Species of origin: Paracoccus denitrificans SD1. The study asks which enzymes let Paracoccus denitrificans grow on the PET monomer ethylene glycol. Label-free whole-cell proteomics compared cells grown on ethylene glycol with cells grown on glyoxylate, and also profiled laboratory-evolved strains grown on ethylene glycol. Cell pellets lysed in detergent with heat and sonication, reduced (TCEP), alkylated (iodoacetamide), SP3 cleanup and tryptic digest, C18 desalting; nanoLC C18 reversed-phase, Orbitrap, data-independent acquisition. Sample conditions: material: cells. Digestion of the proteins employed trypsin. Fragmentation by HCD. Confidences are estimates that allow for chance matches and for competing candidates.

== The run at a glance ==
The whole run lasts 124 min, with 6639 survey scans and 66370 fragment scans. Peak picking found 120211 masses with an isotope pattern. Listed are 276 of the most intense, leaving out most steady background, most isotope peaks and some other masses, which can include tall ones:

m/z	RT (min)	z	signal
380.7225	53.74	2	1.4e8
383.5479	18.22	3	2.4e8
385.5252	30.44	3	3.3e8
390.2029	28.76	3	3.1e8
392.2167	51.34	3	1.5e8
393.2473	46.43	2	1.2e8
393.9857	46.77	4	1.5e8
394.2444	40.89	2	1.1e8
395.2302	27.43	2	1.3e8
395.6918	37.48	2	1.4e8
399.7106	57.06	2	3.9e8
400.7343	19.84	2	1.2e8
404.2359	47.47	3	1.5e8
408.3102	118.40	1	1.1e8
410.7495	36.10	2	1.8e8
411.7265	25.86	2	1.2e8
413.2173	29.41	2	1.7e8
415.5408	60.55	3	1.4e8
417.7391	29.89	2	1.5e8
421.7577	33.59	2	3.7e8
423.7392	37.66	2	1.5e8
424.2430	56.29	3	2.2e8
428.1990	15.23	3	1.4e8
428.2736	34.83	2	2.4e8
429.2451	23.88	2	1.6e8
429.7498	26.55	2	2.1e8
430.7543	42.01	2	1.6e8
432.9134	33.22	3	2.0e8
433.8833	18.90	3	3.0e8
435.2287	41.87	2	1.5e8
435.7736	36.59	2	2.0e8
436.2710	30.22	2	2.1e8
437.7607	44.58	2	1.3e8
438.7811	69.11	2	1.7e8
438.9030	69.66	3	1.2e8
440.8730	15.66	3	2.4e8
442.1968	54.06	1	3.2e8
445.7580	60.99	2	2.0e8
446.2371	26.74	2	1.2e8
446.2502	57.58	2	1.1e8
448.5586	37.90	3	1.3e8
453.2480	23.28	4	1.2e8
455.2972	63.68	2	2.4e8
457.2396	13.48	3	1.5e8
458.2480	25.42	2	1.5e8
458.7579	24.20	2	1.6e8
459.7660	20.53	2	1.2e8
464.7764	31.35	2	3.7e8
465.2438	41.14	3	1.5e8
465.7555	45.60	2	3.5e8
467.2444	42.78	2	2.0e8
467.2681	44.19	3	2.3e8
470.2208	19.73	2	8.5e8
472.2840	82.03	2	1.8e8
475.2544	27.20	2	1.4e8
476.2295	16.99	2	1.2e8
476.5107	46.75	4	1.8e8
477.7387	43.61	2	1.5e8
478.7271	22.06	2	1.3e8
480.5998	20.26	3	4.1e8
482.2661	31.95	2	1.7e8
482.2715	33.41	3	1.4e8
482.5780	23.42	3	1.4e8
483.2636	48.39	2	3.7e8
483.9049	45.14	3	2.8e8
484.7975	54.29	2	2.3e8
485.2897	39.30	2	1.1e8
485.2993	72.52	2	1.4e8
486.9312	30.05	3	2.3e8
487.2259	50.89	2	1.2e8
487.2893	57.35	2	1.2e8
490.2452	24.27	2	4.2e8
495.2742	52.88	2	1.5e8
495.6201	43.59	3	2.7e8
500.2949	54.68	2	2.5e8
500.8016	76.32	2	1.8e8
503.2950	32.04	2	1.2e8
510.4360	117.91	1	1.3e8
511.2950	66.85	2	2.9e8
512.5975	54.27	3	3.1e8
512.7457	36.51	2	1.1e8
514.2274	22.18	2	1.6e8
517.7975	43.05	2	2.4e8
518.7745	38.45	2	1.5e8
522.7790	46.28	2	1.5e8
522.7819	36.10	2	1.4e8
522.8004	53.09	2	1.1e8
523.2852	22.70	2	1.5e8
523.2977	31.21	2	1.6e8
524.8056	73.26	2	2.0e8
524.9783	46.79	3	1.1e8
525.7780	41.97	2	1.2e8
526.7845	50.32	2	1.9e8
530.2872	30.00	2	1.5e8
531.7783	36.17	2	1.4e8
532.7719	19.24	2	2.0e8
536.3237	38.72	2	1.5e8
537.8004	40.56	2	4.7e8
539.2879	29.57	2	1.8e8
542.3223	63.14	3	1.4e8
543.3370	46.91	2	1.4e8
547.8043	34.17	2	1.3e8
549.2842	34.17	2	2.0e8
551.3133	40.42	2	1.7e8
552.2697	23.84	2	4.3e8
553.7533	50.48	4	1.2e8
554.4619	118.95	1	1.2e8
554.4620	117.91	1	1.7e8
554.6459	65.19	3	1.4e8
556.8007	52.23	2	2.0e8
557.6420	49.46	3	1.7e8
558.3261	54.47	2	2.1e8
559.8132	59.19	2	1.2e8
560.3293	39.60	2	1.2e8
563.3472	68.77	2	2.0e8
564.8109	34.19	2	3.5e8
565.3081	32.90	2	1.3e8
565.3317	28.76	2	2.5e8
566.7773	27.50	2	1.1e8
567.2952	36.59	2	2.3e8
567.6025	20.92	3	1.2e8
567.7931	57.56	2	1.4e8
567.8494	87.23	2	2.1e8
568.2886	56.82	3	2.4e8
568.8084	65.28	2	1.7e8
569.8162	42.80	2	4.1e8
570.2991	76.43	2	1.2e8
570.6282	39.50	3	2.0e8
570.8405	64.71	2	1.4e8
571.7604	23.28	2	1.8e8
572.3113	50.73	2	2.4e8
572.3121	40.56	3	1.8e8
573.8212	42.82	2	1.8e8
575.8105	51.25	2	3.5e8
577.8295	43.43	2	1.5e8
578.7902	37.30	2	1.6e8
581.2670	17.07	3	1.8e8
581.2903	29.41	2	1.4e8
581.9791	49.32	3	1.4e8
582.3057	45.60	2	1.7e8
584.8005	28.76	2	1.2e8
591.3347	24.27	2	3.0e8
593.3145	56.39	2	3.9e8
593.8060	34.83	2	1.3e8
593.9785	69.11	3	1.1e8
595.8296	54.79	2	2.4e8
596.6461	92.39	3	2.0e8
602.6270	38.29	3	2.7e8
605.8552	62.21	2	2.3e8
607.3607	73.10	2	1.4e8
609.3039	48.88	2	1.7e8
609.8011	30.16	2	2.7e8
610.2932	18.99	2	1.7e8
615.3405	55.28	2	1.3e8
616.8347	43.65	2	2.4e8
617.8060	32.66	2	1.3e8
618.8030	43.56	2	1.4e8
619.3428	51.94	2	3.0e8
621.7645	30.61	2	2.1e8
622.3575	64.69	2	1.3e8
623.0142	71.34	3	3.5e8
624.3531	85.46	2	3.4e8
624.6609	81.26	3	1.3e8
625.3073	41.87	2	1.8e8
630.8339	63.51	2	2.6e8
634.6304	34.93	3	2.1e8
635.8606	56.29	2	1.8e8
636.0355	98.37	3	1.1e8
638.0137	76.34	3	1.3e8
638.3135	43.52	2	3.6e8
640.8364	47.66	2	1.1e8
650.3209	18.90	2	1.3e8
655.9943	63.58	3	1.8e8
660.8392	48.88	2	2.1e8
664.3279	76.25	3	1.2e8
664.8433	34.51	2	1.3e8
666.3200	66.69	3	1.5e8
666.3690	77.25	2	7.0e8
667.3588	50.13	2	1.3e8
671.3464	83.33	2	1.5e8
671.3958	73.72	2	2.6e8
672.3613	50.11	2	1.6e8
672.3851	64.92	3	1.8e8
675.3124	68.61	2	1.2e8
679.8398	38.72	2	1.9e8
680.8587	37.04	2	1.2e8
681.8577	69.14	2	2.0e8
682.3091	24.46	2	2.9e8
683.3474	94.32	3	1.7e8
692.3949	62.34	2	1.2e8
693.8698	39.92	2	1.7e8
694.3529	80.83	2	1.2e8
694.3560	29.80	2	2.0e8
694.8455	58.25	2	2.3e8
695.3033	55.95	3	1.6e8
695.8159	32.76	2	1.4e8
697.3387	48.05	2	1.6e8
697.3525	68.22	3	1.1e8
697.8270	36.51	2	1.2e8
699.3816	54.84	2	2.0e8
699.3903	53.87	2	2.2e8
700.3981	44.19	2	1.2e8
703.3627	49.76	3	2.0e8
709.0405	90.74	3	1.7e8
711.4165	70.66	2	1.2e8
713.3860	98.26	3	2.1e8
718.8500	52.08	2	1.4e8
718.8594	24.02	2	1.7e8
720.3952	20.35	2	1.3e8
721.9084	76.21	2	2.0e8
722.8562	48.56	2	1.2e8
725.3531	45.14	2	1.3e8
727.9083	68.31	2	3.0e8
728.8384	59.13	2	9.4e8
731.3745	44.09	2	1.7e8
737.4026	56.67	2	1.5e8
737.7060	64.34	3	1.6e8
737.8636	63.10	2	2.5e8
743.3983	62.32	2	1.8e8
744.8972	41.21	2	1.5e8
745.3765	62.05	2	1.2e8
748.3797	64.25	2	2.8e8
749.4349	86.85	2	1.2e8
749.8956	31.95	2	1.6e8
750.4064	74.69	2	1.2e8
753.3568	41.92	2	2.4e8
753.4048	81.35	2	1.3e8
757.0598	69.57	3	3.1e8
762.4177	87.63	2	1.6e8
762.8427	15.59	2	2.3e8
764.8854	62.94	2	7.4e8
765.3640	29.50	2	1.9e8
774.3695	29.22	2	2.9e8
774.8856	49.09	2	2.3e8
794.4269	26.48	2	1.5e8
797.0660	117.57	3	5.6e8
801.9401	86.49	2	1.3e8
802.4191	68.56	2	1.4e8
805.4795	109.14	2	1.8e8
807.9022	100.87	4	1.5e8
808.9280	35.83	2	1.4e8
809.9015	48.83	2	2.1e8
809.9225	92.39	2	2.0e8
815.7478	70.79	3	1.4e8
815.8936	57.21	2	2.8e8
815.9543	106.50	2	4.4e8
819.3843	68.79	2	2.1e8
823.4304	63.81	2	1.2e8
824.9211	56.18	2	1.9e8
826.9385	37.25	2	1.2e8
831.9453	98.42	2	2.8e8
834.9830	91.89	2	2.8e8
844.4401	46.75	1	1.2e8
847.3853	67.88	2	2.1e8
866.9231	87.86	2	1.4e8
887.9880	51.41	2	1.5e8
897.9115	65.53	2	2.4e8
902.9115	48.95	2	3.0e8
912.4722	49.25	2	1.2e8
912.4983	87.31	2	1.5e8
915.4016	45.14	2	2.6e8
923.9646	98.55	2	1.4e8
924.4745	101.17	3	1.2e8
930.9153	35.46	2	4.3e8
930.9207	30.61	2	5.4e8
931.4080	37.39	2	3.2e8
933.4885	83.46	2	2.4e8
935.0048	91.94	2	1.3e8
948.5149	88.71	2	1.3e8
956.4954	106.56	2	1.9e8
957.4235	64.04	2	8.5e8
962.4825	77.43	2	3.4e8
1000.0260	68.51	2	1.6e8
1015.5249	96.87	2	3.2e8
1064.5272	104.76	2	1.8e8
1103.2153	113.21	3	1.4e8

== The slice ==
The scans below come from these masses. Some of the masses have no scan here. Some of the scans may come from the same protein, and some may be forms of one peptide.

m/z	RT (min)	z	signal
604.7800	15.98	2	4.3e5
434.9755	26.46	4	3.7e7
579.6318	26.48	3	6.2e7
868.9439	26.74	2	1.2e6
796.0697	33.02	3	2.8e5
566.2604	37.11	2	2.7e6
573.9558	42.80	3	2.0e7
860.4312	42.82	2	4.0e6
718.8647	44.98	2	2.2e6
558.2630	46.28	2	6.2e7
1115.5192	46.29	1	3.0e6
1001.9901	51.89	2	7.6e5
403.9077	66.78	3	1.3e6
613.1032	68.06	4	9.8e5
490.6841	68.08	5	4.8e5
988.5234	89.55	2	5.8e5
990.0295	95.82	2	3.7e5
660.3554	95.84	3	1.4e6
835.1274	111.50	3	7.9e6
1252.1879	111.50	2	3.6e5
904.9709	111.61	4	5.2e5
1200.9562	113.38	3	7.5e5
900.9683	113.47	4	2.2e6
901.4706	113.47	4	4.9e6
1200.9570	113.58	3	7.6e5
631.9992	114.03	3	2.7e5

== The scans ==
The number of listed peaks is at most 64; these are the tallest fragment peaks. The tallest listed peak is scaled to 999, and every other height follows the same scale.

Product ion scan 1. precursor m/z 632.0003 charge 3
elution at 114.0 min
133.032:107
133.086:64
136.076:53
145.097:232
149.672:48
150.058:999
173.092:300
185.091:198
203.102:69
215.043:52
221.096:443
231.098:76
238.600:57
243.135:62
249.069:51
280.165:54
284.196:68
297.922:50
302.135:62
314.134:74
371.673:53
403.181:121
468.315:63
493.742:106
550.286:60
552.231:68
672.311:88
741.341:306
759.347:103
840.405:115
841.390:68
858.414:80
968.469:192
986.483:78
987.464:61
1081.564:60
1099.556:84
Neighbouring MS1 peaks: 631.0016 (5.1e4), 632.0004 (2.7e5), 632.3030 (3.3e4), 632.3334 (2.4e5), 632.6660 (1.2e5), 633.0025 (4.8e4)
Match: unassigned

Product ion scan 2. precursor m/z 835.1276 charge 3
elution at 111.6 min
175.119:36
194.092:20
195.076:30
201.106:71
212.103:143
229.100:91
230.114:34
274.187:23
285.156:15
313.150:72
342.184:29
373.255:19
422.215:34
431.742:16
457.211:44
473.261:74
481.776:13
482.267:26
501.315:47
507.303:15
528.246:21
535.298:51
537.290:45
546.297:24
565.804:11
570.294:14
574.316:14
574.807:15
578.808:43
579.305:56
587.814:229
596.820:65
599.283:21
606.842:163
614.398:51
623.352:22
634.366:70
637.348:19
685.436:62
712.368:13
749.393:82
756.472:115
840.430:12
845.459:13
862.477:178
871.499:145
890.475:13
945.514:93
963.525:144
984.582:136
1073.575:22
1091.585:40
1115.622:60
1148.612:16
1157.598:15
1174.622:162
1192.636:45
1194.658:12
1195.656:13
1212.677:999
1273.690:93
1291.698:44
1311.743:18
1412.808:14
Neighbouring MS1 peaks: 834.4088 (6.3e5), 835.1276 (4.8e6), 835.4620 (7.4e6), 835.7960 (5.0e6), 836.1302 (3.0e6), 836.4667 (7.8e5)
Match: NGIHIVDLTQTVPMLDAALQVVR, 0.99
From: Small ribosomal subunit protein uS2 (rpsB, A1B8E9)
Peaks accounted for:
y1 175.119
int. PM-CO 201.106
int. TQ-H2O 212.103
int. PM 229.100
int. TQ 230.114
y2 274.187
b3 285.156
int. PML 342.184
y3 373.255
b4 422.215
b8++ 431.742
int. PMLD 457.211
b9-H2O++ 473.261
b9++ 482.267
y4 501.315
a5 507.303
int. PMLDA 528.246
b5 535.298
b10-H2O++ 537.290
b10++ 546.297
b11-H2O++ 587.814
b11++ 596.820
int. PMLDAA 599.283
y11++ 606.842
y5 614.398
b6 634.366
b12-H2O++ 637.348
y6 685.436
b7 749.393
y7 756.472
b8-NH3 845.459
b8 862.477
y8 871.499
b9-H2O 945.514
b9 963.525
y9 984.582
b10-H2O 1073.575
b10 1091.585
y10 1115.622
b11-H2O 1174.622
b11 1192.636
y11-H2O 1194.658
y11-NH3 1195.656
y11 1212.677
b12-H2O 1273.690
b12 1291.698
y12 1311.743

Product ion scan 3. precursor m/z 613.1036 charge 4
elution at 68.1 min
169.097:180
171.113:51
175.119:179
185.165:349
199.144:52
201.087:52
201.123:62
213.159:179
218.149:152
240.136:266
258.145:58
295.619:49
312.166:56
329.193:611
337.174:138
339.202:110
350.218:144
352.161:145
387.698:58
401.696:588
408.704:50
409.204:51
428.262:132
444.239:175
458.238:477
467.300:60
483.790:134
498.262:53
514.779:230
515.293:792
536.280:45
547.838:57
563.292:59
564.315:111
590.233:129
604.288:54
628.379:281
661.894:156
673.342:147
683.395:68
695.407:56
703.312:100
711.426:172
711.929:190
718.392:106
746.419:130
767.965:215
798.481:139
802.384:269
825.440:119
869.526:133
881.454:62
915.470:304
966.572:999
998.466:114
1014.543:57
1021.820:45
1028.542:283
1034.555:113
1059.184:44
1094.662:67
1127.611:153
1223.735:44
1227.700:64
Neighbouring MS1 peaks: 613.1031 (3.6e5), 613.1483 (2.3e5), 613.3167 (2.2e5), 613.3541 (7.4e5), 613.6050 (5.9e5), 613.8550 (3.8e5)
Match: VIHADHEILVVEKPAGLLSVPGR, 0.99
From: Dual-specificity RNA pseudouridine synthase RluA (Pden_2804, A1B5U4)
Peaks accounted for:
int. PA 169.097
int. GL 171.113
y1 175.119
a2 185.165
int. VV 199.144
int. LS 201.123
b2 213.159
int. EK-H2O 240.136
int. EK 258.145
y3-NH3 312.166
y3 329.193
b6++ 337.174
int. PAGL 339.202
b3 350.218
b7++ 401.696
y4 428.262
b8++ 458.238
y10++ 483.790
y5-NH3 498.262
b9++ 514.779
y5 515.293
b5 536.280
y11++ 547.838
b10++ 564.315
y6 628.379
y13++ 661.894
b6 673.342
y14++ 711.426
y14++ M+1 711.929
y21+++ 746.419
y15++ 767.965
y8 798.481
b7 802.384
y9 869.526
b8 915.470
y10 966.572
y11 1094.662
b10 1127.611

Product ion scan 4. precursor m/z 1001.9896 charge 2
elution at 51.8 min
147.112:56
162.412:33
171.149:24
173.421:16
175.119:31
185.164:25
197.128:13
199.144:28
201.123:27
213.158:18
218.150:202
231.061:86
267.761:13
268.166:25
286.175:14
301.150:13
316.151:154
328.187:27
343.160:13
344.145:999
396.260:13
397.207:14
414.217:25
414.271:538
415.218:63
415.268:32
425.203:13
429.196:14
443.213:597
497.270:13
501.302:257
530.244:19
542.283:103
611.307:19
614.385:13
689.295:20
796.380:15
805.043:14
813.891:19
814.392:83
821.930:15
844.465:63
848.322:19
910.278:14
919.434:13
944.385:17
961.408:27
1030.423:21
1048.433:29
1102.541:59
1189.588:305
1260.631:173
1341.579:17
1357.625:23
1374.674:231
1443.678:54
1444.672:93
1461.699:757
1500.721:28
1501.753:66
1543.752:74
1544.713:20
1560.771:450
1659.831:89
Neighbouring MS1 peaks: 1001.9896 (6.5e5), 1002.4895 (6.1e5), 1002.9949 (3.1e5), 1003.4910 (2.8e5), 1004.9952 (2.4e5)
Match: no reliable match

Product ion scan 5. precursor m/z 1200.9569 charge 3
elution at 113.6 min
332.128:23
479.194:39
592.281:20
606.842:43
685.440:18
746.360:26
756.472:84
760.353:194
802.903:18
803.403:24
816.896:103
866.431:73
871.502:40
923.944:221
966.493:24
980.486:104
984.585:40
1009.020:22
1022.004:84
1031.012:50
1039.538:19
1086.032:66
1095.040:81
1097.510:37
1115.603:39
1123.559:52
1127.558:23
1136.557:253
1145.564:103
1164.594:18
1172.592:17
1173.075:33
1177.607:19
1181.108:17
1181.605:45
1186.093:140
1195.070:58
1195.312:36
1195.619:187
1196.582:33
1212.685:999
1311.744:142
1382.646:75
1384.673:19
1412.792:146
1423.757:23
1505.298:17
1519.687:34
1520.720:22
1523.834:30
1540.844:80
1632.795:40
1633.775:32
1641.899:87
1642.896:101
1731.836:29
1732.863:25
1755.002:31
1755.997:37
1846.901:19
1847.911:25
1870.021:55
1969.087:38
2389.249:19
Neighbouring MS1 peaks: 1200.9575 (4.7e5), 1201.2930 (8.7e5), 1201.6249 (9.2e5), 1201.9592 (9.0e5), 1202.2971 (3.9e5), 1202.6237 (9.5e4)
Against scan 2, the neutral mass is about 1097.49 Da heavier. Shared peaks include that scan's y6, y7, y8, y9, y11, y11++ and y12. Moved by the same mass: scan 2's b3 to 1382.646 (b12 here), b4 to 1519.687 (b13 here), b5 to 1632.795 (b14 here), b6 to 1731.836 (b15 here), b7 to 1846.901 (b16 here).
Match: MAEFIYGERN(deam)GIHIVDLTQTVPMLDAALQVVR, 0.95
From: Small ribosomal subunit protein uS2 (rpsB, A1B8E9)
Peaks accounted for:
b3 332.128
b4 479.194
b5 592.281
y11++ 606.842
y6 685.440
y7 756.472
b13++ 760.353
b14++ 816.896
b15++ 866.431
y8 871.502
b16++ 923.944
b17++ 980.486
y9 984.585
b18-H2O++ 1022.004
b18++ 1031.012
b19-H2O++ 1086.032
b19++ 1095.040
b9 1097.510
b20-H2O++ 1136.557
b20++ 1145.564
b21-H2O++ 1186.093
y11 1212.685
y12 1311.744
b12 1382.646
y13 1412.792
y26++ 1423.757
y27++ 1505.298
b13 1519.687
y14-NH3 1523.834
y14 1540.844
b14 1632.795
y15 1641.899
y15 M+1 1642.896
b15 1731.836
y16 1755.002
y16 M+1 1755.997
b16 1846.901
b16 M+1 1847.911
y17 1870.021
y18 1969.087

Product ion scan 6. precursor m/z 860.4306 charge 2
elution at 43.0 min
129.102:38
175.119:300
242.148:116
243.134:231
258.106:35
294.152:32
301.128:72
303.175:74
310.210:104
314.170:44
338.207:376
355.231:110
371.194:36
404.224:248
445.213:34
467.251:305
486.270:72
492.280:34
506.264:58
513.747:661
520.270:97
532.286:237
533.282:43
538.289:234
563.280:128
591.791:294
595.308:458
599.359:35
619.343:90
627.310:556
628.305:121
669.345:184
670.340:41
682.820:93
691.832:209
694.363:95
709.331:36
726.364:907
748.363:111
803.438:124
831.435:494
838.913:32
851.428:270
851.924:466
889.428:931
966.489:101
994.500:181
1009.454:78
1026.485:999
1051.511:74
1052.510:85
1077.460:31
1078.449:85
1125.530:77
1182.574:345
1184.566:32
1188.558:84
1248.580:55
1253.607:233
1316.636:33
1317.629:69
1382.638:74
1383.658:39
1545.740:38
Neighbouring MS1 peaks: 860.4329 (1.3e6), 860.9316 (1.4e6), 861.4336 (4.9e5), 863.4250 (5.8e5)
Match: (pyro)-QLLEAGVHYGHQTQR, 0.99
From: Small ribosomal subunit protein uS2 (rpsB, A1B8E9)
Peaks accounted for:
y1 175.119
int. LE 243.134
int. EAG 258.106
int. HY 301.128
y2 303.175
a3 310.210
int. LEA 314.170
b3 338.207
int. LEAG 371.194
y3 404.224
y7++ 445.213
b4 467.251
y8++ 513.747
b5-H2O 520.270
y4 532.286
b5 538.289
y9++ 563.280
y10++ 591.791
b6 595.308
y11++ 627.310
y5 669.345
y12-H2O++ 682.820
y12++ 691.832
y6-NH3 709.331
y6 726.364
a8 803.438
b8 831.435
precursor-H2O++ 851.428
precursor-NH3++ 851.924
y7 889.428
b9 994.500
y8-NH3 1009.454
y8 1026.485
b10 1051.511
b10 M+1 1052.510
y10 1182.574
y11 1253.607
b12 1316.636
y12 1382.638
b14 1545.740

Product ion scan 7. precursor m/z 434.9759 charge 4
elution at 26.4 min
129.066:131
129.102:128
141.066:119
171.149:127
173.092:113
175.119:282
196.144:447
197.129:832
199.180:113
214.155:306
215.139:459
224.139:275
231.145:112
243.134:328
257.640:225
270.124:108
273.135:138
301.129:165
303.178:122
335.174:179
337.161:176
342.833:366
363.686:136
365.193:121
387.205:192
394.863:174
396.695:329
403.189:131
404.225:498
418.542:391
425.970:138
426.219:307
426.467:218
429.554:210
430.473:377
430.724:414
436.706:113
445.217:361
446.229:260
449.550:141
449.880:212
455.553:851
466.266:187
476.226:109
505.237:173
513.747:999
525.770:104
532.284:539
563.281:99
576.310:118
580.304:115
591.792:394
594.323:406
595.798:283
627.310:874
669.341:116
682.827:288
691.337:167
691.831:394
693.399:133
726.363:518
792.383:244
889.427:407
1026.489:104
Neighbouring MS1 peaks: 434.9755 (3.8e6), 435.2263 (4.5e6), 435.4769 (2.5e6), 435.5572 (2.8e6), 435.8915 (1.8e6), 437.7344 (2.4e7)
Relative to scan 6, this peptide measures about 17.03 Da heavier. The peaks in common include that scan's y7, y7++, y8, y8++, y9++, y10++, y11++ and y12++.
Match: QLLEAGVHYGHQTQR, 0.99
From: Small ribosomal subunit protein uS2 (rpsB, A1B8E9)
Peaks accounted for:
int. AG 129.066
y1 175.119
a2 214.155
int. LE-CO 215.139
b2-H2O 224.139
int. LE 243.134
y4-H2O++ 257.640
int. HY-CO 273.135
int. HY 301.129
y2 303.178
y5++ 335.174
y8+++ 342.833
y6++ 363.686
int. AGVH 365.193
y10+++ 394.863
y3 404.225
y11+++ 418.542
precursor-H2O++++ 430.473
precursor-NH3++++ 430.724
y7-NH3++ 436.706
y7++ 445.217
b4-H2O 466.266
y8-NH3++ 505.237
y8++ 513.747
b10-H2O++ 525.770
y4 532.284
y9++ 563.281
y10++ 591.792
b6-H2O 594.323
y11++ 627.310
y5 669.341
y12-H2O++ 682.827
y12++ 691.831
b7-H2O 693.399
y6 726.363
y7 889.427
y8 1026.489

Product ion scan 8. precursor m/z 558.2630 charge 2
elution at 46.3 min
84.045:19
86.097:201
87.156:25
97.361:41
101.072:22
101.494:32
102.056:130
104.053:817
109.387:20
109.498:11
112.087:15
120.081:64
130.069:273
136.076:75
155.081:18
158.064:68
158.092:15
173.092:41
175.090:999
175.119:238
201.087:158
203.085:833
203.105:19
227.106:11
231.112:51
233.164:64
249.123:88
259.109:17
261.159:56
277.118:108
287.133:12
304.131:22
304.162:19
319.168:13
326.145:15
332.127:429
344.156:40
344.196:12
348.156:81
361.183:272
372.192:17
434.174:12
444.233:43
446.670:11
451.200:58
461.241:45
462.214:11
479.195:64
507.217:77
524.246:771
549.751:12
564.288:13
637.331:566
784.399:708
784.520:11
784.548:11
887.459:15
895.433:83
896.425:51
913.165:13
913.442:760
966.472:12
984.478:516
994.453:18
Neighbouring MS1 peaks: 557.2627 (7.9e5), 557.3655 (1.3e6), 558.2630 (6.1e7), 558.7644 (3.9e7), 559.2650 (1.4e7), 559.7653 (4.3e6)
Match: MAEFIYGER, 0.99
From: Small ribosomal subunit protein uS2 (rpsB, A1B8E9)
Peaks accounted for:
Imm-E-H2O 84.045
Imm-L/I 86.097
Imm-E 102.056
Imm-M 104.053
Imm-R-NH3 112.087
Imm-F 120.081
Imm-Y 136.076
y1-NH3 158.092
int. AE-CO 173.092
a2 175.090
y1 175.119
int. AE 201.087
b2 203.085
int. FI-CO 233.164
int. EF-CO 249.123
int. EF-H2O 259.109
int. FI 261.159
int. EF 277.118
y2-NH3 287.133
a3 304.131
y2 304.162
y5++ 319.168
b3 332.127
y3-NH3 344.156
int. AEF 348.156
y3 361.183
a4 451.200
int. AEFI 461.241
b4 479.195
y4-NH3 507.217
y4 524.246
precursor-NH3++ 549.751
y5 637.331
y6 784.399
y7-H2O 895.433
y7 913.442
y8-H2O 966.472
y8 984.478

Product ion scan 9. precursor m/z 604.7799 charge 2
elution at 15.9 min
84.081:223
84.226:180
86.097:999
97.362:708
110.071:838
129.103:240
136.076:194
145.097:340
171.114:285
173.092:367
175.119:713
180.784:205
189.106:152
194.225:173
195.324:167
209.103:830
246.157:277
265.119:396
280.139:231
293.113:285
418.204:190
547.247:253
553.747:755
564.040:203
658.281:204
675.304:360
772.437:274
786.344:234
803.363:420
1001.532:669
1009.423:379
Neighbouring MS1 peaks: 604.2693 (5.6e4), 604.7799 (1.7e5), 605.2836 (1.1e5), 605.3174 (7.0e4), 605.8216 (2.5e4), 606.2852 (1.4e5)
Match: EYLQQEQDR, 0.99
From: Peptidoglycan-binding domain 1 protein (Pden_4612, A1BAY1)
Peaks accounted for:
Imm-L/I 86.097
Imm-Y 136.076
y1 175.119
a2 265.119
b2 293.113
y3 418.204
y4 547.247
y5-NH3 658.281
y5 675.304
y6 803.363

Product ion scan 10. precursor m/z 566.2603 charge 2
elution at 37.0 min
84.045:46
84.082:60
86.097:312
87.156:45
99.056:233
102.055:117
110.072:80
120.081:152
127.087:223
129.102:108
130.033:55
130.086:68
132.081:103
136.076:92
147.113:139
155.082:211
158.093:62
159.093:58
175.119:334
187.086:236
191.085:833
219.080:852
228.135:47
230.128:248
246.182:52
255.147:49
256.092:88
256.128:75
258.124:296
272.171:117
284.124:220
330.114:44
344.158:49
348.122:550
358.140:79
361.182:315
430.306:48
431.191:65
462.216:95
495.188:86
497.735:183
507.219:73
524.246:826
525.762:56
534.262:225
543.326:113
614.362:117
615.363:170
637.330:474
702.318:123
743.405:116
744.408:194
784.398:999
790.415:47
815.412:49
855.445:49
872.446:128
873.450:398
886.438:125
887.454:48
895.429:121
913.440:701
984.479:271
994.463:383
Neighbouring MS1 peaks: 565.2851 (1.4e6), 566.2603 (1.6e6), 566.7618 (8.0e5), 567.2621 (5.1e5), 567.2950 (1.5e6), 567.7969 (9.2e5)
Relative to scan 8, this peptide measures about 15.99 Da heavier. The peaks in common include that scan's y1, y3, y4, y5, y6, y7 and y8. Moved by the same mass: scan 8's b2 to 219.080, b3 to 348.122, b4 to 495.188.
Match: M(ox)AEFIYGER, 0.99
From: Small ribosomal subunit protein uS2 (rpsB, A1B8E9)
Peaks accounted for:
Imm-E-H2O 84.045
Imm-L/I 86.097
Imm-E 102.055
Imm-F 120.081
Imm-Y 136.076
b2-CH4SO 155.082
y1-NH3 158.093
y1 175.119
a2 191.085
b2 219.080
b3-CH4SO 284.124
b3-H2O 330.114
y3-NH3 344.158
b3 348.122
y3 361.182
b4-CH4SO 431.191
b4 495.188
y4-NH3 507.219
y4 524.246
precursor-CH4SO++ 534.262
y5 637.330
y6 784.398
y7-H2O 895.429
y7 913.440
y8 984.479

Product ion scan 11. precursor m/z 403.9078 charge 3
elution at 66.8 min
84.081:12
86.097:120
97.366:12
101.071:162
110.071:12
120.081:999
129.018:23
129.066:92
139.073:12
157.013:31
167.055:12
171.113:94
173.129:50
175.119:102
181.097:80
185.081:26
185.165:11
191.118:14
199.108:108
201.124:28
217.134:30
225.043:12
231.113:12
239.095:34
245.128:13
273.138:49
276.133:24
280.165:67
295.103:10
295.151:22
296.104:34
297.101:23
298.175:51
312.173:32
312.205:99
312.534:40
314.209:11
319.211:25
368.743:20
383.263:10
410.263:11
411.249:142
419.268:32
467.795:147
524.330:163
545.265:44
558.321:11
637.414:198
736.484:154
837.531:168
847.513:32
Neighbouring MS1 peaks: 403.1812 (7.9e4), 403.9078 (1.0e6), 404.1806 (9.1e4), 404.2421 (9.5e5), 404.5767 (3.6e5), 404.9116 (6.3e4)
Match: GAFPTVLLVHR, 0.99
From: Dual-specificity RNA pseudouridine synthase RluA (Pden_2804, A1B5U4)
Peaks accounted for:
Imm-L/I 86.097
a2 101.071
Imm-H 110.071
Imm-F 120.081
b2 129.066
int. PT-CO 171.113
int. TV-CO 173.129
y1 175.119
int. PT-H2O 181.097
int. PT 199.108
int. TV 201.124
int. FP-CO 217.134
int. FP 245.128
b3 276.133
int. PTV-H2O 280.165
y2-NH3 295.151
int. PTV 298.175
int. TVL 314.209
y5++ 319.211
y6++ 368.743
y7-H2O++ 410.263
y3 411.249
y7++ 419.268
y8++ 467.795
y4 524.330
y5 637.414
y6 736.484
y7 837.531

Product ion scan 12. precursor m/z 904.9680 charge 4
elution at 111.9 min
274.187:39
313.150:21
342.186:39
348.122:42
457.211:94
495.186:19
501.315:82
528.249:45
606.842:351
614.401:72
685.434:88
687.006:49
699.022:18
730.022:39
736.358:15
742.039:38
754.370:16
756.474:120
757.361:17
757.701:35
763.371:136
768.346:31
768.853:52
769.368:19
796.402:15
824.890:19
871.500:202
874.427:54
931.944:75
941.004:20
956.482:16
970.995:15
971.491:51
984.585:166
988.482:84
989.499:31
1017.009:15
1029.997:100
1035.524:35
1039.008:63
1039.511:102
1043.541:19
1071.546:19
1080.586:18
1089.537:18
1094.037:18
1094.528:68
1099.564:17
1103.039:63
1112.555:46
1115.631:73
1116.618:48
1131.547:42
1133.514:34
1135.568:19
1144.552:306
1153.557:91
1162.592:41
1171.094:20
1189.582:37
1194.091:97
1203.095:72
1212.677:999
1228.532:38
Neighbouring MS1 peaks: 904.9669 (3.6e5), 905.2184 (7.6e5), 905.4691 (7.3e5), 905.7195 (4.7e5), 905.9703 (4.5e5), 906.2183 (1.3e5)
Relative to scan 5, the neutral mass is about 15.99 Da heavier. Recurring here: scan 5's y6, y7, y8, y9, y11 and y11++. Shifted by that mass, divided by the ion's charge: that scan's b3 to 348.122, b4 to 495.186, b13++ to 768.346, b14++ to 824.890, b15++ to 874.427.
Match: M(ox)AEFIYGERN(deam)GIHIVDLTQTVPMLDAALQVVR, 0.90
From: Small ribosomal subunit protein uS2 (rpsB, A1B8E9)
Peaks accounted for:
y2 274.187
int. PML 342.186
b3 348.122
int. PMLD 457.211
b4 495.186
y4 501.315
int. PMLDA 528.249
y11++ 606.842
y5 614.401
y6 685.434
y7 756.474
b13++ 768.346
b13++ M+1 768.853
b14++ 824.890
y8 871.500
b15++ 874.427
b16++ 931.944
y9 984.585
b17++ 988.482
b18-H2O++ 1029.997
b18++ 1039.008
b28+++ 1039.511
b19-H2O++ 1094.037
b19-NH3++ 1094.528
b19++ 1103.039
y10 1115.631
b20-H2O++ 1144.552
b20++ 1153.557
b21-H2O++ 1194.091
b21++ 1203.095
y11 1212.677
b10 1228.532

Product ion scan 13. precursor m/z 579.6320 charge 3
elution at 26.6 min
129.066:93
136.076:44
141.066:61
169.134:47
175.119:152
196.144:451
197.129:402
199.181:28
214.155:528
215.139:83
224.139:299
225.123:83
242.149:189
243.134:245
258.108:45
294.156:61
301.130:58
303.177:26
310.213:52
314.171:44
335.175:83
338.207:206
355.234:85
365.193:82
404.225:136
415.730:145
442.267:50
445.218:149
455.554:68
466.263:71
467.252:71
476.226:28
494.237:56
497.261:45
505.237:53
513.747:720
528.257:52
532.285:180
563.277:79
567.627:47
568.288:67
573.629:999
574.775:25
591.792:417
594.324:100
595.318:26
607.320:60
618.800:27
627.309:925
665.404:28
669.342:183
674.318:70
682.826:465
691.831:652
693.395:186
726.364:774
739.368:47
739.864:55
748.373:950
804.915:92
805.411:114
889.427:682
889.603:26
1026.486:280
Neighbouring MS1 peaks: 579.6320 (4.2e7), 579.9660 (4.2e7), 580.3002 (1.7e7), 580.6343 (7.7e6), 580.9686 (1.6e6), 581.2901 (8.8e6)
The same neutral mass as scan 7, in a different charge state and at about the same time. The peaks in common include scan 7's y7, y7++, y8, y8++, y9++, y10++, y11++ and y12++.
Match: QLLEAGVHYGHQTQR, 0.99
From: Small ribosomal subunit protein uS2 (rpsB, A1B8E9)
Peaks accounted for:
int. AG 129.066
Imm-Y 136.076
y1 175.119
a2 214.155
int. LE-CO 215.139
b2-H2O 224.139
b2-NH3 225.123
b2 242.149
int. LE 243.134
int. EAG 258.108
int. GVH 294.156
int. HY 301.130
y2 303.177
int. LEA 314.171
y5++ 335.175
b3-NH3 338.207
b3 355.234
int. AGVH 365.193
y3 404.225
b8-H2O++ 415.730
y7++ 445.218
b4-H2O 466.263
b4-NH3 467.252
b9-H2O++ 497.261
y8-NH3++ 505.237
y8++ 513.747
y4 532.285
y9++ 563.277
precursor-H2O+++ 573.629
y10++ 591.792
b6-H2O 594.324
y11-NH3++ 618.800
y11++ 627.309
y5 669.342
y12-H2O++ 682.826
y12++ 691.831
b7-H2O 693.395
y6 726.364
y13-H2O++ 739.368
y13-NH3++ 739.864
y13++ 748.373
y14++ 804.915
y14++ M+1 805.411
y7 889.427
y8 1026.486

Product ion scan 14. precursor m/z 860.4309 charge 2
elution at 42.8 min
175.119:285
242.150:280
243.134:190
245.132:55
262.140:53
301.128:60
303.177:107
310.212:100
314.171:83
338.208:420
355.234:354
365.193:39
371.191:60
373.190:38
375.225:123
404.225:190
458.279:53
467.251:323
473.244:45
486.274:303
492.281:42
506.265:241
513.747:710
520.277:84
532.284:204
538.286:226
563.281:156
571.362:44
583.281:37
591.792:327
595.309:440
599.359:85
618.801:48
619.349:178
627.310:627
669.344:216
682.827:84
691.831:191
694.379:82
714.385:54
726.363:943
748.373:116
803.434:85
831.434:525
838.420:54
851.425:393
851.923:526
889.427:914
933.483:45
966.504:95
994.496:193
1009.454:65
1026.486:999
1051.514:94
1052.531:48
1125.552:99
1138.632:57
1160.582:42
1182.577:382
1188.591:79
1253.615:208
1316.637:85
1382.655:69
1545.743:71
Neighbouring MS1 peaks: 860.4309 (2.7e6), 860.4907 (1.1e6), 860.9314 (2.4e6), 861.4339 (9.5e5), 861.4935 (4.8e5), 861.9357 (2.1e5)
The same precursor as scan 6 and at about the same time. Shared peaks include that scan's y8++, y9++, y10, y10++, y11, y11++, y12 and y12++.
Match: (pyro)-QLLEAGVHYGHQTQR, 0.99
From: Small ribosomal subunit protein uS2 (rpsB, A1B8E9)
Peaks accounted for:
y1 175.119
int. LE 243.134
int. HY 301.128
y2 303.177
a3 310.212
int. LEA 314.171
b3 338.208
int. AGVH 365.193
int. LEAG 371.191
y3 404.225
b4 467.251
y8++ 513.747
b5-H2O 520.277
y4 532.284
b5 538.286
y9++ 563.281
y10-NH3++ 583.281
y10++ 591.792
b6 595.309
y11-NH3++ 618.801
y11++ 627.310
y5 669.344
y12-H2O++ 682.827
y12++ 691.831
b7 694.379
y6 726.363
y13++ 748.373
b8 831.434
precursor-H2O++ 851.425
precursor-NH3++ 851.923
y7 889.427
a9 966.504
b9 994.496
y8-NH3 1009.454
y8 1026.486
b10 1051.514
y9 1125.552
y10 1182.577
y11 1253.615
b12 1316.637
y12 1382.655
b14 1545.743

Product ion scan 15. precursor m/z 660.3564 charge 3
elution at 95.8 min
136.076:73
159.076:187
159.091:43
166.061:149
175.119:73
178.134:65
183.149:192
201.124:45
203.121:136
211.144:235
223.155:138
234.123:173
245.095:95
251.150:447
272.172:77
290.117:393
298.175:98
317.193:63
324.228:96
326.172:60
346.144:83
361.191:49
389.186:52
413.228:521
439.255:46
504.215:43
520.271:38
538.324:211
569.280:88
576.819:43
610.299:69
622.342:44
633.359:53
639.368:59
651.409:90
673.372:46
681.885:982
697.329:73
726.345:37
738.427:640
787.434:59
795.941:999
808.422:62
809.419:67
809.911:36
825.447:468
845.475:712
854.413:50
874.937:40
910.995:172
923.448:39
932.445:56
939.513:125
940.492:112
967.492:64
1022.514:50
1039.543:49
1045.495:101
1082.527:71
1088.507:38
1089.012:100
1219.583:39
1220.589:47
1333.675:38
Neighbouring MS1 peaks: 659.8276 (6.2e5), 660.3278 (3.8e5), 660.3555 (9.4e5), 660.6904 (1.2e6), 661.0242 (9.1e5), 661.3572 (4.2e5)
Match: TGMVDLPLIVDWPNRPR, 0.99
From: Dual-specificity RNA pseudouridine synthase RluA (Pden_2804, A1B5U4)
Peaks accounted for:
b2 159.076
Imm-W 159.091
y1 175.119
int. LP-CO 183.149
int. LP 211.144
y2 272.172
b3 290.117
int. LPL 324.228
int. DLP 326.172
int. MVD 346.144
a4 361.191
b4 389.186
y6++ 413.228
int. DLPL 439.255
b5 504.215
y8++ 520.271
int. PLIVD 538.324
y9++ 576.819
y5-NH3 622.342
y10++ 633.359
y5 639.368
y11-NH3++ 673.372
y11++ 681.885
y12++ 738.427
y13-NH3++ 787.434
y13++ 795.941
y6-NH3 808.422
b8-H2O 809.419
y6 825.447
y14++ 845.475
y15++ 910.995
y7-NH3 923.448
y16++ 939.513
y8-NH3 1022.514
y8 1039.543
Likely also present: LHPLSPEDMGQVLHDLGLDHDAAR (4+), giving b2 251.150, y3 317.193, y5 569.280, y8 854.413, y9 967.492, y10 1082.527, y11 1219.583

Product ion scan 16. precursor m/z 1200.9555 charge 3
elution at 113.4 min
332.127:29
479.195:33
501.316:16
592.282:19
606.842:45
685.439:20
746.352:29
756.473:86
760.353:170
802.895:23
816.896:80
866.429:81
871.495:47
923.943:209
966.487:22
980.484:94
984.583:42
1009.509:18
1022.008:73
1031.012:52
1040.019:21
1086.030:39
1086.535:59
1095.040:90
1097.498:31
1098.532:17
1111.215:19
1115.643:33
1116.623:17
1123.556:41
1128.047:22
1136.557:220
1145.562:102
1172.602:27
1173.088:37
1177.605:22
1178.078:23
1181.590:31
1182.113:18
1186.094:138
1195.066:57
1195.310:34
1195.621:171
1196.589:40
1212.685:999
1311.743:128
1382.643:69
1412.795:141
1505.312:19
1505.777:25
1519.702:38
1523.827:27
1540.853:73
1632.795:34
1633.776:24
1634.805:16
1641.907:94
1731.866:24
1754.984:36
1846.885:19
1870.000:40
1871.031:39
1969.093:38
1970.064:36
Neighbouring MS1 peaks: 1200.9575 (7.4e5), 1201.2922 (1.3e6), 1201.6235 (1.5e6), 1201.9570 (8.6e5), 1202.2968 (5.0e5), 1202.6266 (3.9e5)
The same precursor as scan 5 and at about the same time. Shared peaks include that scan's y12, y13, y14, y15, y16, y17, y18 and y27++.
Match: MAEFIYGERN(deam)GIHIVDLTQTVPMLDAALQVVR, 0.90
From: Small ribosomal subunit protein uS2 (rpsB, A1B8E9)
Peaks accounted for:
b3 332.127
b4 479.195
y4 501.316
b5 592.282
y11++ 606.842
y6 685.439
y7 756.473
b13++ 760.353
b14++ 816.896
b15++ 866.429
y8 871.495
b16++ 923.943
b17++ 980.484
y9 984.583
b18-H2O++ 1022.008
b18++ 1031.012
b19-H2O++ 1086.030
b19-NH3++ 1086.535
b19++ 1095.040
b9 1097.498
b20-H2O++ 1136.557
b20++ 1145.562
b21-H2O++ 1186.094
y11 1212.685
y12 1311.743
b12 1382.643
y13 1412.795
y27++ 1505.312
b13 1519.702
y14-NH3 1523.827
y14 1540.853
b14 1632.795
y15 1641.907
b15 1731.866
y16 1754.984
b16 1846.885
y17 1870.000
y18 1969.093

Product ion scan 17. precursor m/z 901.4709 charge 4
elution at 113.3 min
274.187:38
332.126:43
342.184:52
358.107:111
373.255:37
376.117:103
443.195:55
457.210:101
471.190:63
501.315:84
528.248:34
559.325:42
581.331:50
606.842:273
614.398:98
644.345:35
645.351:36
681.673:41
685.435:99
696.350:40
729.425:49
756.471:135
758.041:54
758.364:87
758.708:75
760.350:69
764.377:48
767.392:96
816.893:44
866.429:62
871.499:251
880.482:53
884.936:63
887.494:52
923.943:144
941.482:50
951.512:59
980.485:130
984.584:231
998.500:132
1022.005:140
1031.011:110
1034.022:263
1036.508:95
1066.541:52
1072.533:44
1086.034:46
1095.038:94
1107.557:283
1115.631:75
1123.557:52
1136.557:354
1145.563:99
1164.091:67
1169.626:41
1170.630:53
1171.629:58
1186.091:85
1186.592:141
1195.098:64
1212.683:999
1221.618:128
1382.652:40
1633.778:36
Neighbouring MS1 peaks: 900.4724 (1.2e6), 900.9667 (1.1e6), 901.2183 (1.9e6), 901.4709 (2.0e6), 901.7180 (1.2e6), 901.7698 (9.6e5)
Match: MAEFIYGERN(deam)GIHIVDLTQTVPMLDAALQVVR isolated at M+2, 0.90
From: Small ribosomal subunit protein uS2 (rpsB, A1B8E9)
Peaks accounted for:
y2 274.187
b3 332.126
int. PML 342.184
y3 373.255
int. PMLD 457.210
y4 501.315
int. PMLDA 528.248
y11++ 606.842
y5 614.398
y6 685.435
y7 756.471
b13++ 760.350
b14++ 816.893
b15++ 866.429
y8 871.499
y24+++ 887.494
b16++ 923.943
b17++ 980.485
y9 984.584
b18-H2O++ 1022.005
b18++ 1031.011
b19-H2O++ 1086.034
b19++ 1095.038
y10 1115.631
b20-H2O++ 1136.557
b20++ 1145.563
b21-H2O++ 1186.091
b21-NH3++ 1186.592
b21++ 1195.098
y11 1212.683
b12 1382.652

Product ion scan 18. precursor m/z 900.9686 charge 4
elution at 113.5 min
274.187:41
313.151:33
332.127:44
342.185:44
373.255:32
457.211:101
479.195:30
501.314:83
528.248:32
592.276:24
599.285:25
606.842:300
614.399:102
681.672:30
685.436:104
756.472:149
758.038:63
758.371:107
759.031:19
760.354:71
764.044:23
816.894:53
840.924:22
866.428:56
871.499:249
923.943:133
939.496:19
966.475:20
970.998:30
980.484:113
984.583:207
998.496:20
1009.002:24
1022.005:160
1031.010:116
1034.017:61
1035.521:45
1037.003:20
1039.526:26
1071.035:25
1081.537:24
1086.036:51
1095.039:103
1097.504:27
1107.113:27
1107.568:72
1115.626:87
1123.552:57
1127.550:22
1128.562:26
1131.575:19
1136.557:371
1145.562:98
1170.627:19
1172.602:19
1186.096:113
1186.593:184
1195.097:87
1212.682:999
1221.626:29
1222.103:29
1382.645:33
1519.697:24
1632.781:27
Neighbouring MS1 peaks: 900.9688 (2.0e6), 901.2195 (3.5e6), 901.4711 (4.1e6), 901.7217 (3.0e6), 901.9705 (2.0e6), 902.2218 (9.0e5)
The same neutral mass as scan 16, at another charge and at about the same time. The peaks in common include that scan's b20++, y4, y6, y7, y8, y9, y11 and y11++.
Match: MAEFIYGERN(deam)GIHIVDLTQTVPMLDAALQVVR, 0.90
From: Small ribosomal subunit protein uS2 (rpsB, A1B8E9)
Peaks accounted for:
y2 274.187
b3 332.127
int. PML 342.185
y3 373.255
int. PMLD 457.211
b4 479.195
y4 501.314
int. PMLDA 528.248
b5 592.276
int. PMLDAA 599.285
y11++ 606.842
y5 614.399
y6 685.436
y7 756.472
b13++ 760.354
b20+++ 764.044
b14++ 816.894
b15++ 866.428
y8 871.499
b16++ 923.943
b17++ 980.484
y9 984.583
b18-H2O++ 1022.005
b18++ 1031.010
b19-H2O++ 1086.036
b19++ 1095.039
b9 1097.504
y10 1115.626
b20-H2O++ 1136.557
b20++ 1145.562
b21-H2O++ 1186.096
b21-NH3++ 1186.593
b21++ 1195.097
y11 1212.682
b12 1382.645
b13 1519.697
b14 1632.781

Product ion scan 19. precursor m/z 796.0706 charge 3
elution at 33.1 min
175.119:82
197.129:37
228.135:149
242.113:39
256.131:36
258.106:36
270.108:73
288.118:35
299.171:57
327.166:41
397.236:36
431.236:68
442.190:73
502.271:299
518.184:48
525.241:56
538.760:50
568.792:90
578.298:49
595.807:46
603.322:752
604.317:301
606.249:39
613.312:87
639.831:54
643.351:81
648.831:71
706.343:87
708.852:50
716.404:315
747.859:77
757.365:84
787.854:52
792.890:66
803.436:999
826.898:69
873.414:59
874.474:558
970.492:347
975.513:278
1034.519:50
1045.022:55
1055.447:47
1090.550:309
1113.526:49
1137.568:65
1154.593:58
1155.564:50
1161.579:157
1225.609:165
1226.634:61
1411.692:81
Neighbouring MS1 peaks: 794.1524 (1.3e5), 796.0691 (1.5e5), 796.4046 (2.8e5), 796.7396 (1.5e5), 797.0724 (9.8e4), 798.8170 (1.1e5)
Match: LGGATSRPETPSAADTASLTAQQR, 0.99
From: Peptidoglycan-binding domain 1 protein (Pden_4612, A1BAY1)
Peaks accounted for:
y1 175.119
b3 228.135
int. PSA 256.131
int. AAD 258.106
int. ADT-H2O 270.108
int. ADT 288.118
b4 299.171
int. PSAA 327.166
y3 431.236
int. PSAAD 442.190
y4 502.271
b12-H2O++ 568.792
y5 603.322
b13++ 613.312
b14-H2O++ 639.831
b7 643.351
b14++ 648.831
b15++ 706.343
y14++ 708.852
y6 716.404
b16-H2O++ 747.859
y7 803.436
b18-H2O++ 826.898
y8 874.474
b10 970.492
y9 975.513
y10 1090.550
b12 1154.593
y11 1161.579
b13 1225.609
b15 1411.692

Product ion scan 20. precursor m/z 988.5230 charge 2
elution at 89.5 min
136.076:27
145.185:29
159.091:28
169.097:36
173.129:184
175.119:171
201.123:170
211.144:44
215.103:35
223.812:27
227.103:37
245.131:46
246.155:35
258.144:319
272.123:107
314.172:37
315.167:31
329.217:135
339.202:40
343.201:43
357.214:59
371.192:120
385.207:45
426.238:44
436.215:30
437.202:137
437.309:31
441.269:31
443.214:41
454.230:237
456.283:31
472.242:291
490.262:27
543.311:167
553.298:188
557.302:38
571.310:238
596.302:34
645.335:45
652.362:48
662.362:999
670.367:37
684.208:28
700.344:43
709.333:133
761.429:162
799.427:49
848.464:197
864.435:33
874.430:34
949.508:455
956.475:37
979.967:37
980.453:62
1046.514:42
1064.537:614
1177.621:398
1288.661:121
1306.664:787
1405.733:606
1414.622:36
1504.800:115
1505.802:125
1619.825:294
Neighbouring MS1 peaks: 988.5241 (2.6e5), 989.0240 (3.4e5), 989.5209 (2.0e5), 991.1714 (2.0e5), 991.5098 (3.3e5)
Match: SLGVDVVELDTSVPFTAAR, 0.99
From: Glycosyl transferase, family 2 (Pden_0316, A1AYT6)
Peaks accounted for:
a2 173.129
y1 175.119
b2 201.123
int. VD 215.103
int. PF 245.131
y2 246.155
b3 258.144
int. GVD 272.123
int. VDV 314.172
a4 329.217
b4-H2O 339.202
b4 357.214
int. GVDV 371.192
int. LGVD 385.207
int. VVEL 441.269
int. DVVE 443.214
b5-H2O 454.230
b5 472.242
a6 543.311
b6-H2O 553.298
b6 571.310
y6-NH3 645.335
b7-H2O 652.362
y6 662.362
y7 761.429
b8 799.427
y8 848.464
y9 949.508
y10 1064.537
y11 1177.621
y12-H2O 1288.661
y12 1306.664
y13 1405.733
y14 1504.800
y14 M+1 1505.802
y15 1619.825

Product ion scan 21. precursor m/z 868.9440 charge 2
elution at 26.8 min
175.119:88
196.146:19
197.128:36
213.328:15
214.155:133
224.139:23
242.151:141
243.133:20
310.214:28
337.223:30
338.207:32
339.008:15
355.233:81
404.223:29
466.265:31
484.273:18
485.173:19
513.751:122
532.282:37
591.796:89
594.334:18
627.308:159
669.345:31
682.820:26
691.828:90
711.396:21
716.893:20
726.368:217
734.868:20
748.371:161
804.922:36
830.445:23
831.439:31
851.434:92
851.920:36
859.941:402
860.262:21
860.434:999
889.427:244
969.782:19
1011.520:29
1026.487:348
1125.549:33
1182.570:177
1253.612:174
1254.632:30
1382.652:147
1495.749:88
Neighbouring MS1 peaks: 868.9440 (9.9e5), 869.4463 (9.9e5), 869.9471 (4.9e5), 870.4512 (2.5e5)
The same neutral mass as scan 13, at another charge and at about the same time. Shared peaks include scan 13's y7, y8, y8++, y10++, y11++, y12++, y13++ and y14++.
Match: QLLEAGVHYGHQTQR, 0.99
From: Small ribosomal subunit protein uS2 (rpsB, A1B8E9)
Peaks accounted for:
y1 175.119
a2 214.155
b2-H2O 224.139
b2 242.151
int. LE 243.133
b3-H2O 337.223
b3-NH3 338.207
b3 355.233
y3 404.223
b4-H2O 466.265
b4 484.273
y8++ 513.751
y4 532.282
y10++ 591.796
b6-H2O 594.334
y11++ 627.308
y5 669.345
y12-H2O++ 682.820
y12++ 691.828
b7 711.396
y6 726.368
y13++ 748.371
y14++ 804.922
b8-H2O 830.445
b8-NH3 831.439
precursor-H2O++ 859.941
precursor-NH3++ 860.434
y7 889.427
b9 1011.520
y8 1026.487
y9 1125.549
y10 1182.570
y11 1253.612
y12 1382.652
y13 1495.749

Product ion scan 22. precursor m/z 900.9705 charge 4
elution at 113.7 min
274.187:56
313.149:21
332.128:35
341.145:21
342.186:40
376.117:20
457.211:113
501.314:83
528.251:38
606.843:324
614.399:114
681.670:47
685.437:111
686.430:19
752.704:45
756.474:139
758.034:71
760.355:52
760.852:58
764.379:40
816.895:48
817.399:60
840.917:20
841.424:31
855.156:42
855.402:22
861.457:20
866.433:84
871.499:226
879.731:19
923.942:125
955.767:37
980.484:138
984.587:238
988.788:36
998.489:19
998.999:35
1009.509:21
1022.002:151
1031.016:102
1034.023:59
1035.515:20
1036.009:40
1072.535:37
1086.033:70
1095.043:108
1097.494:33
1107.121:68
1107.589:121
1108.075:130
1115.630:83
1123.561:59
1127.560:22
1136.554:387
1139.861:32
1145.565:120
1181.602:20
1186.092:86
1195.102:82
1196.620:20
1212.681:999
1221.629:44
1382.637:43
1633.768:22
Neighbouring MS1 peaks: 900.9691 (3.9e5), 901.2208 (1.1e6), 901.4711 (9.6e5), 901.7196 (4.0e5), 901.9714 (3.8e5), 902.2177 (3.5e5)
Same neutral mass as scan 5, in a different charge state and at about the same time. Shared peaks include that scan's b19++, b20++, y6, y7, y8, y9, y11 and y11++.
Match: MAEFIYGERN(deam)GIHIVDLTQTVPMLDAALQVVR, 0.90
From: Small ribosomal subunit protein uS2 (rpsB, A1B8E9)
Peaks accounted for:
y2 274.187
b3 332.128
int. PML 342.186
int. PMLD 457.211
y4 501.314
int. PMLDA 528.251
y11++ 606.843
y5 614.399
y6 685.437
y7 756.474
b13++ 760.355
b13++ M+1 760.852
b14++ 816.895
b14++ M+1 817.399
b15++ 866.433
y8 871.499
b16++ 923.942
b17++ 980.484
y9 984.587
b18-H2O++ 1022.002
b18++ 1031.016
b19-H2O++ 1086.033
b19++ 1095.043
b9 1097.494
y10 1115.630
b20-H2O++ 1136.554
b20++ 1145.565
b21-H2O++ 1186.092
b21++ 1195.102
y11 1212.681
b12 1382.637

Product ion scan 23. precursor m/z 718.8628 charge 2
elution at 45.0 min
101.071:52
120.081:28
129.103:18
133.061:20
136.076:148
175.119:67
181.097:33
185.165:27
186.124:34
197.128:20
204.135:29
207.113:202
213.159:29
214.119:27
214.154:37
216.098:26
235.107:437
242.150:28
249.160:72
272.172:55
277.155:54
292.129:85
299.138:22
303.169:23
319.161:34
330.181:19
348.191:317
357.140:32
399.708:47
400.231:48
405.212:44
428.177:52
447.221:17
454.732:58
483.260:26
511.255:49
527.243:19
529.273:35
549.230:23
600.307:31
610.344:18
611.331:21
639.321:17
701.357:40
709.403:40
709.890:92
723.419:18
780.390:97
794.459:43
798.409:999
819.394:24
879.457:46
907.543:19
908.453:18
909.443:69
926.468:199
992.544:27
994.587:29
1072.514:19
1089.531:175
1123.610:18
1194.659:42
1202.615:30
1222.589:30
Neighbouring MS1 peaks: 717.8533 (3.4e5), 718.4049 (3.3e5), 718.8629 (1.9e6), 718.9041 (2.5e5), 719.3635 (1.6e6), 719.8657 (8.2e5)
Match: SFLYQPTAEQPR, 0.99
From: Dual-specificity RNA pseudouridine synthase RluA (Pden_2804, A1B5U4)
Peaks accounted for:
Imm-Q 101.071
Imm-F 120.081
Imm-Y 136.076
y1 175.119
a2 207.113
b2 235.107
int. LY-CO 249.160
y2 272.172
int. LY 277.155
int. YQ 292.129
b3-H2O 330.181
b3 348.191
y7++ 399.708
y3 400.231
int. LYQ 405.212
y8-H2O++ 454.732
a4 483.260
b4 511.255
int. PTAEQ 527.243
y4 529.273
y5 600.307
y6 701.357
y7 798.409
b8 908.453
y8-NH3 909.443
y8 926.468
y9-NH3 1072.514
y9 1089.531
y10 1202.615
Likely also present: QSSAALVGLYQDGK (2+), giving y2 204.135, b2 216.098, y3 319.161, y4 447.221, y7 780.390, y8 879.457, y9 992.544

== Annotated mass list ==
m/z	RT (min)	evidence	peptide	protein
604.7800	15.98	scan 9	EYLQQEQDR	Peptidoglycan-binding domain 1 protein (A1BAY1)
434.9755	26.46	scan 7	QLLEAGVHYGHQTQR	rpsB
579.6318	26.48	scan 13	QLLEAGVHYGHQTQR	rpsB
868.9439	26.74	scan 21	QLLEAGVHYGHQTQR	rpsB
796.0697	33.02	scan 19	LGGATSRPETPSAADTASLTAQQR	Peptidoglycan-binding domain 1 protein (A1BAY1)
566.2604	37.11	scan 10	M(ox)AEFIYGER	rpsB
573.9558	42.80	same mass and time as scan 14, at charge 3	(pyro)-QLLEAGVHYGHQTQR	rpsB
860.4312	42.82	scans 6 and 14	(pyro)-QLLEAGVHYGHQTQR	rpsB
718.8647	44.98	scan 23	SFLYQPTAEQPR	Dual-specificity RNA pseudouridine synthase RluA (A1B5U4)
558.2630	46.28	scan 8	MAEFIYGER	rpsB
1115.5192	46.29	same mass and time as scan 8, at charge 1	MAEFIYGER	rpsB
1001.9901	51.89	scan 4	unknown	-
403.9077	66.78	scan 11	GAFPTVLLVHR	Dual-specificity RNA pseudouridine synthase RluA (A1B5U4)
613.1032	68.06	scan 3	VIHADHEILVVEKPAGLLSVPGR	Dual-specificity RNA pseudouridine synthase RluA (A1B5U4)
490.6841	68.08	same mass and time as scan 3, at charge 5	VIHADHEILVVEKPAGLLSVPGR	Dual-specificity RNA pseudouridine synthase RluA (A1B5U4)
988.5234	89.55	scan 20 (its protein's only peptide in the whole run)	SLGVDVVELDTSVPFTAAR	Glycosyl transferase, family 2 (A1AYT6) (rests on one peptide)
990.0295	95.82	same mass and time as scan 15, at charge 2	TGMVDLPLIVDWPNRPR	Dual-specificity RNA pseudouridine synthase RluA (A1B5U4)
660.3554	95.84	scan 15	TGMVDLPLIVDWPNRPR	Dual-specificity RNA pseudouridine synthase RluA (A1B5U4)
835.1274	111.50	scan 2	NGIHIVDLTQTVPMLDAALQVVR	rpsB
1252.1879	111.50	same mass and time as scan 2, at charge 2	NGIHIVDLTQTVPMLDAALQVVR	rpsB
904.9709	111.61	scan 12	M(ox)AEFIYGERN(deam)GIHIVDLTQTVPMLDAALQVVR	rpsB
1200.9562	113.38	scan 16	MAEFIYGERN(deam)GIHIVDLTQTVPMLDAALQVVR	rpsB
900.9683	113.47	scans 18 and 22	MAEFIYGERN(deam)GIHIVDLTQTVPMLDAALQVVR	rpsB
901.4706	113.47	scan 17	MAEFIYGERN(deam)GIHIVDLTQTVPMLDAALQVVR isolated at M+2	rpsB
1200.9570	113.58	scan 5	MAEFIYGERN(deam)GIHIVDLTQTVPMLDAALQVVR	rpsB
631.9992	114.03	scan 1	unknown	-

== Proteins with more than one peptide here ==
- Scans 2, 5, 6, 7, 8, 10, 12, 13, 14, 16, 17, 18, 21 and 22: 4 peptides of Small ribosomal subunit protein uS2 (rpsB, A1B8E9). These scans cover residues 12-26 and 31-62 of its 261 residues.
- Scans 3, 11, 15 and 23: 4 peptides of Dual-specificity RNA pseudouridine synthase RluA (Pden_2804, A1B5U4). These scans cover residues 2-36, 50-60 and 106-122 of its 215 residues.
- Scans 9 and 19: 2 peptides of Peptidoglycan-binding domain 1 protein (Pden_4612, A1BAY1). These scans cover residues 35-43 and 81-104 of its 244 residues.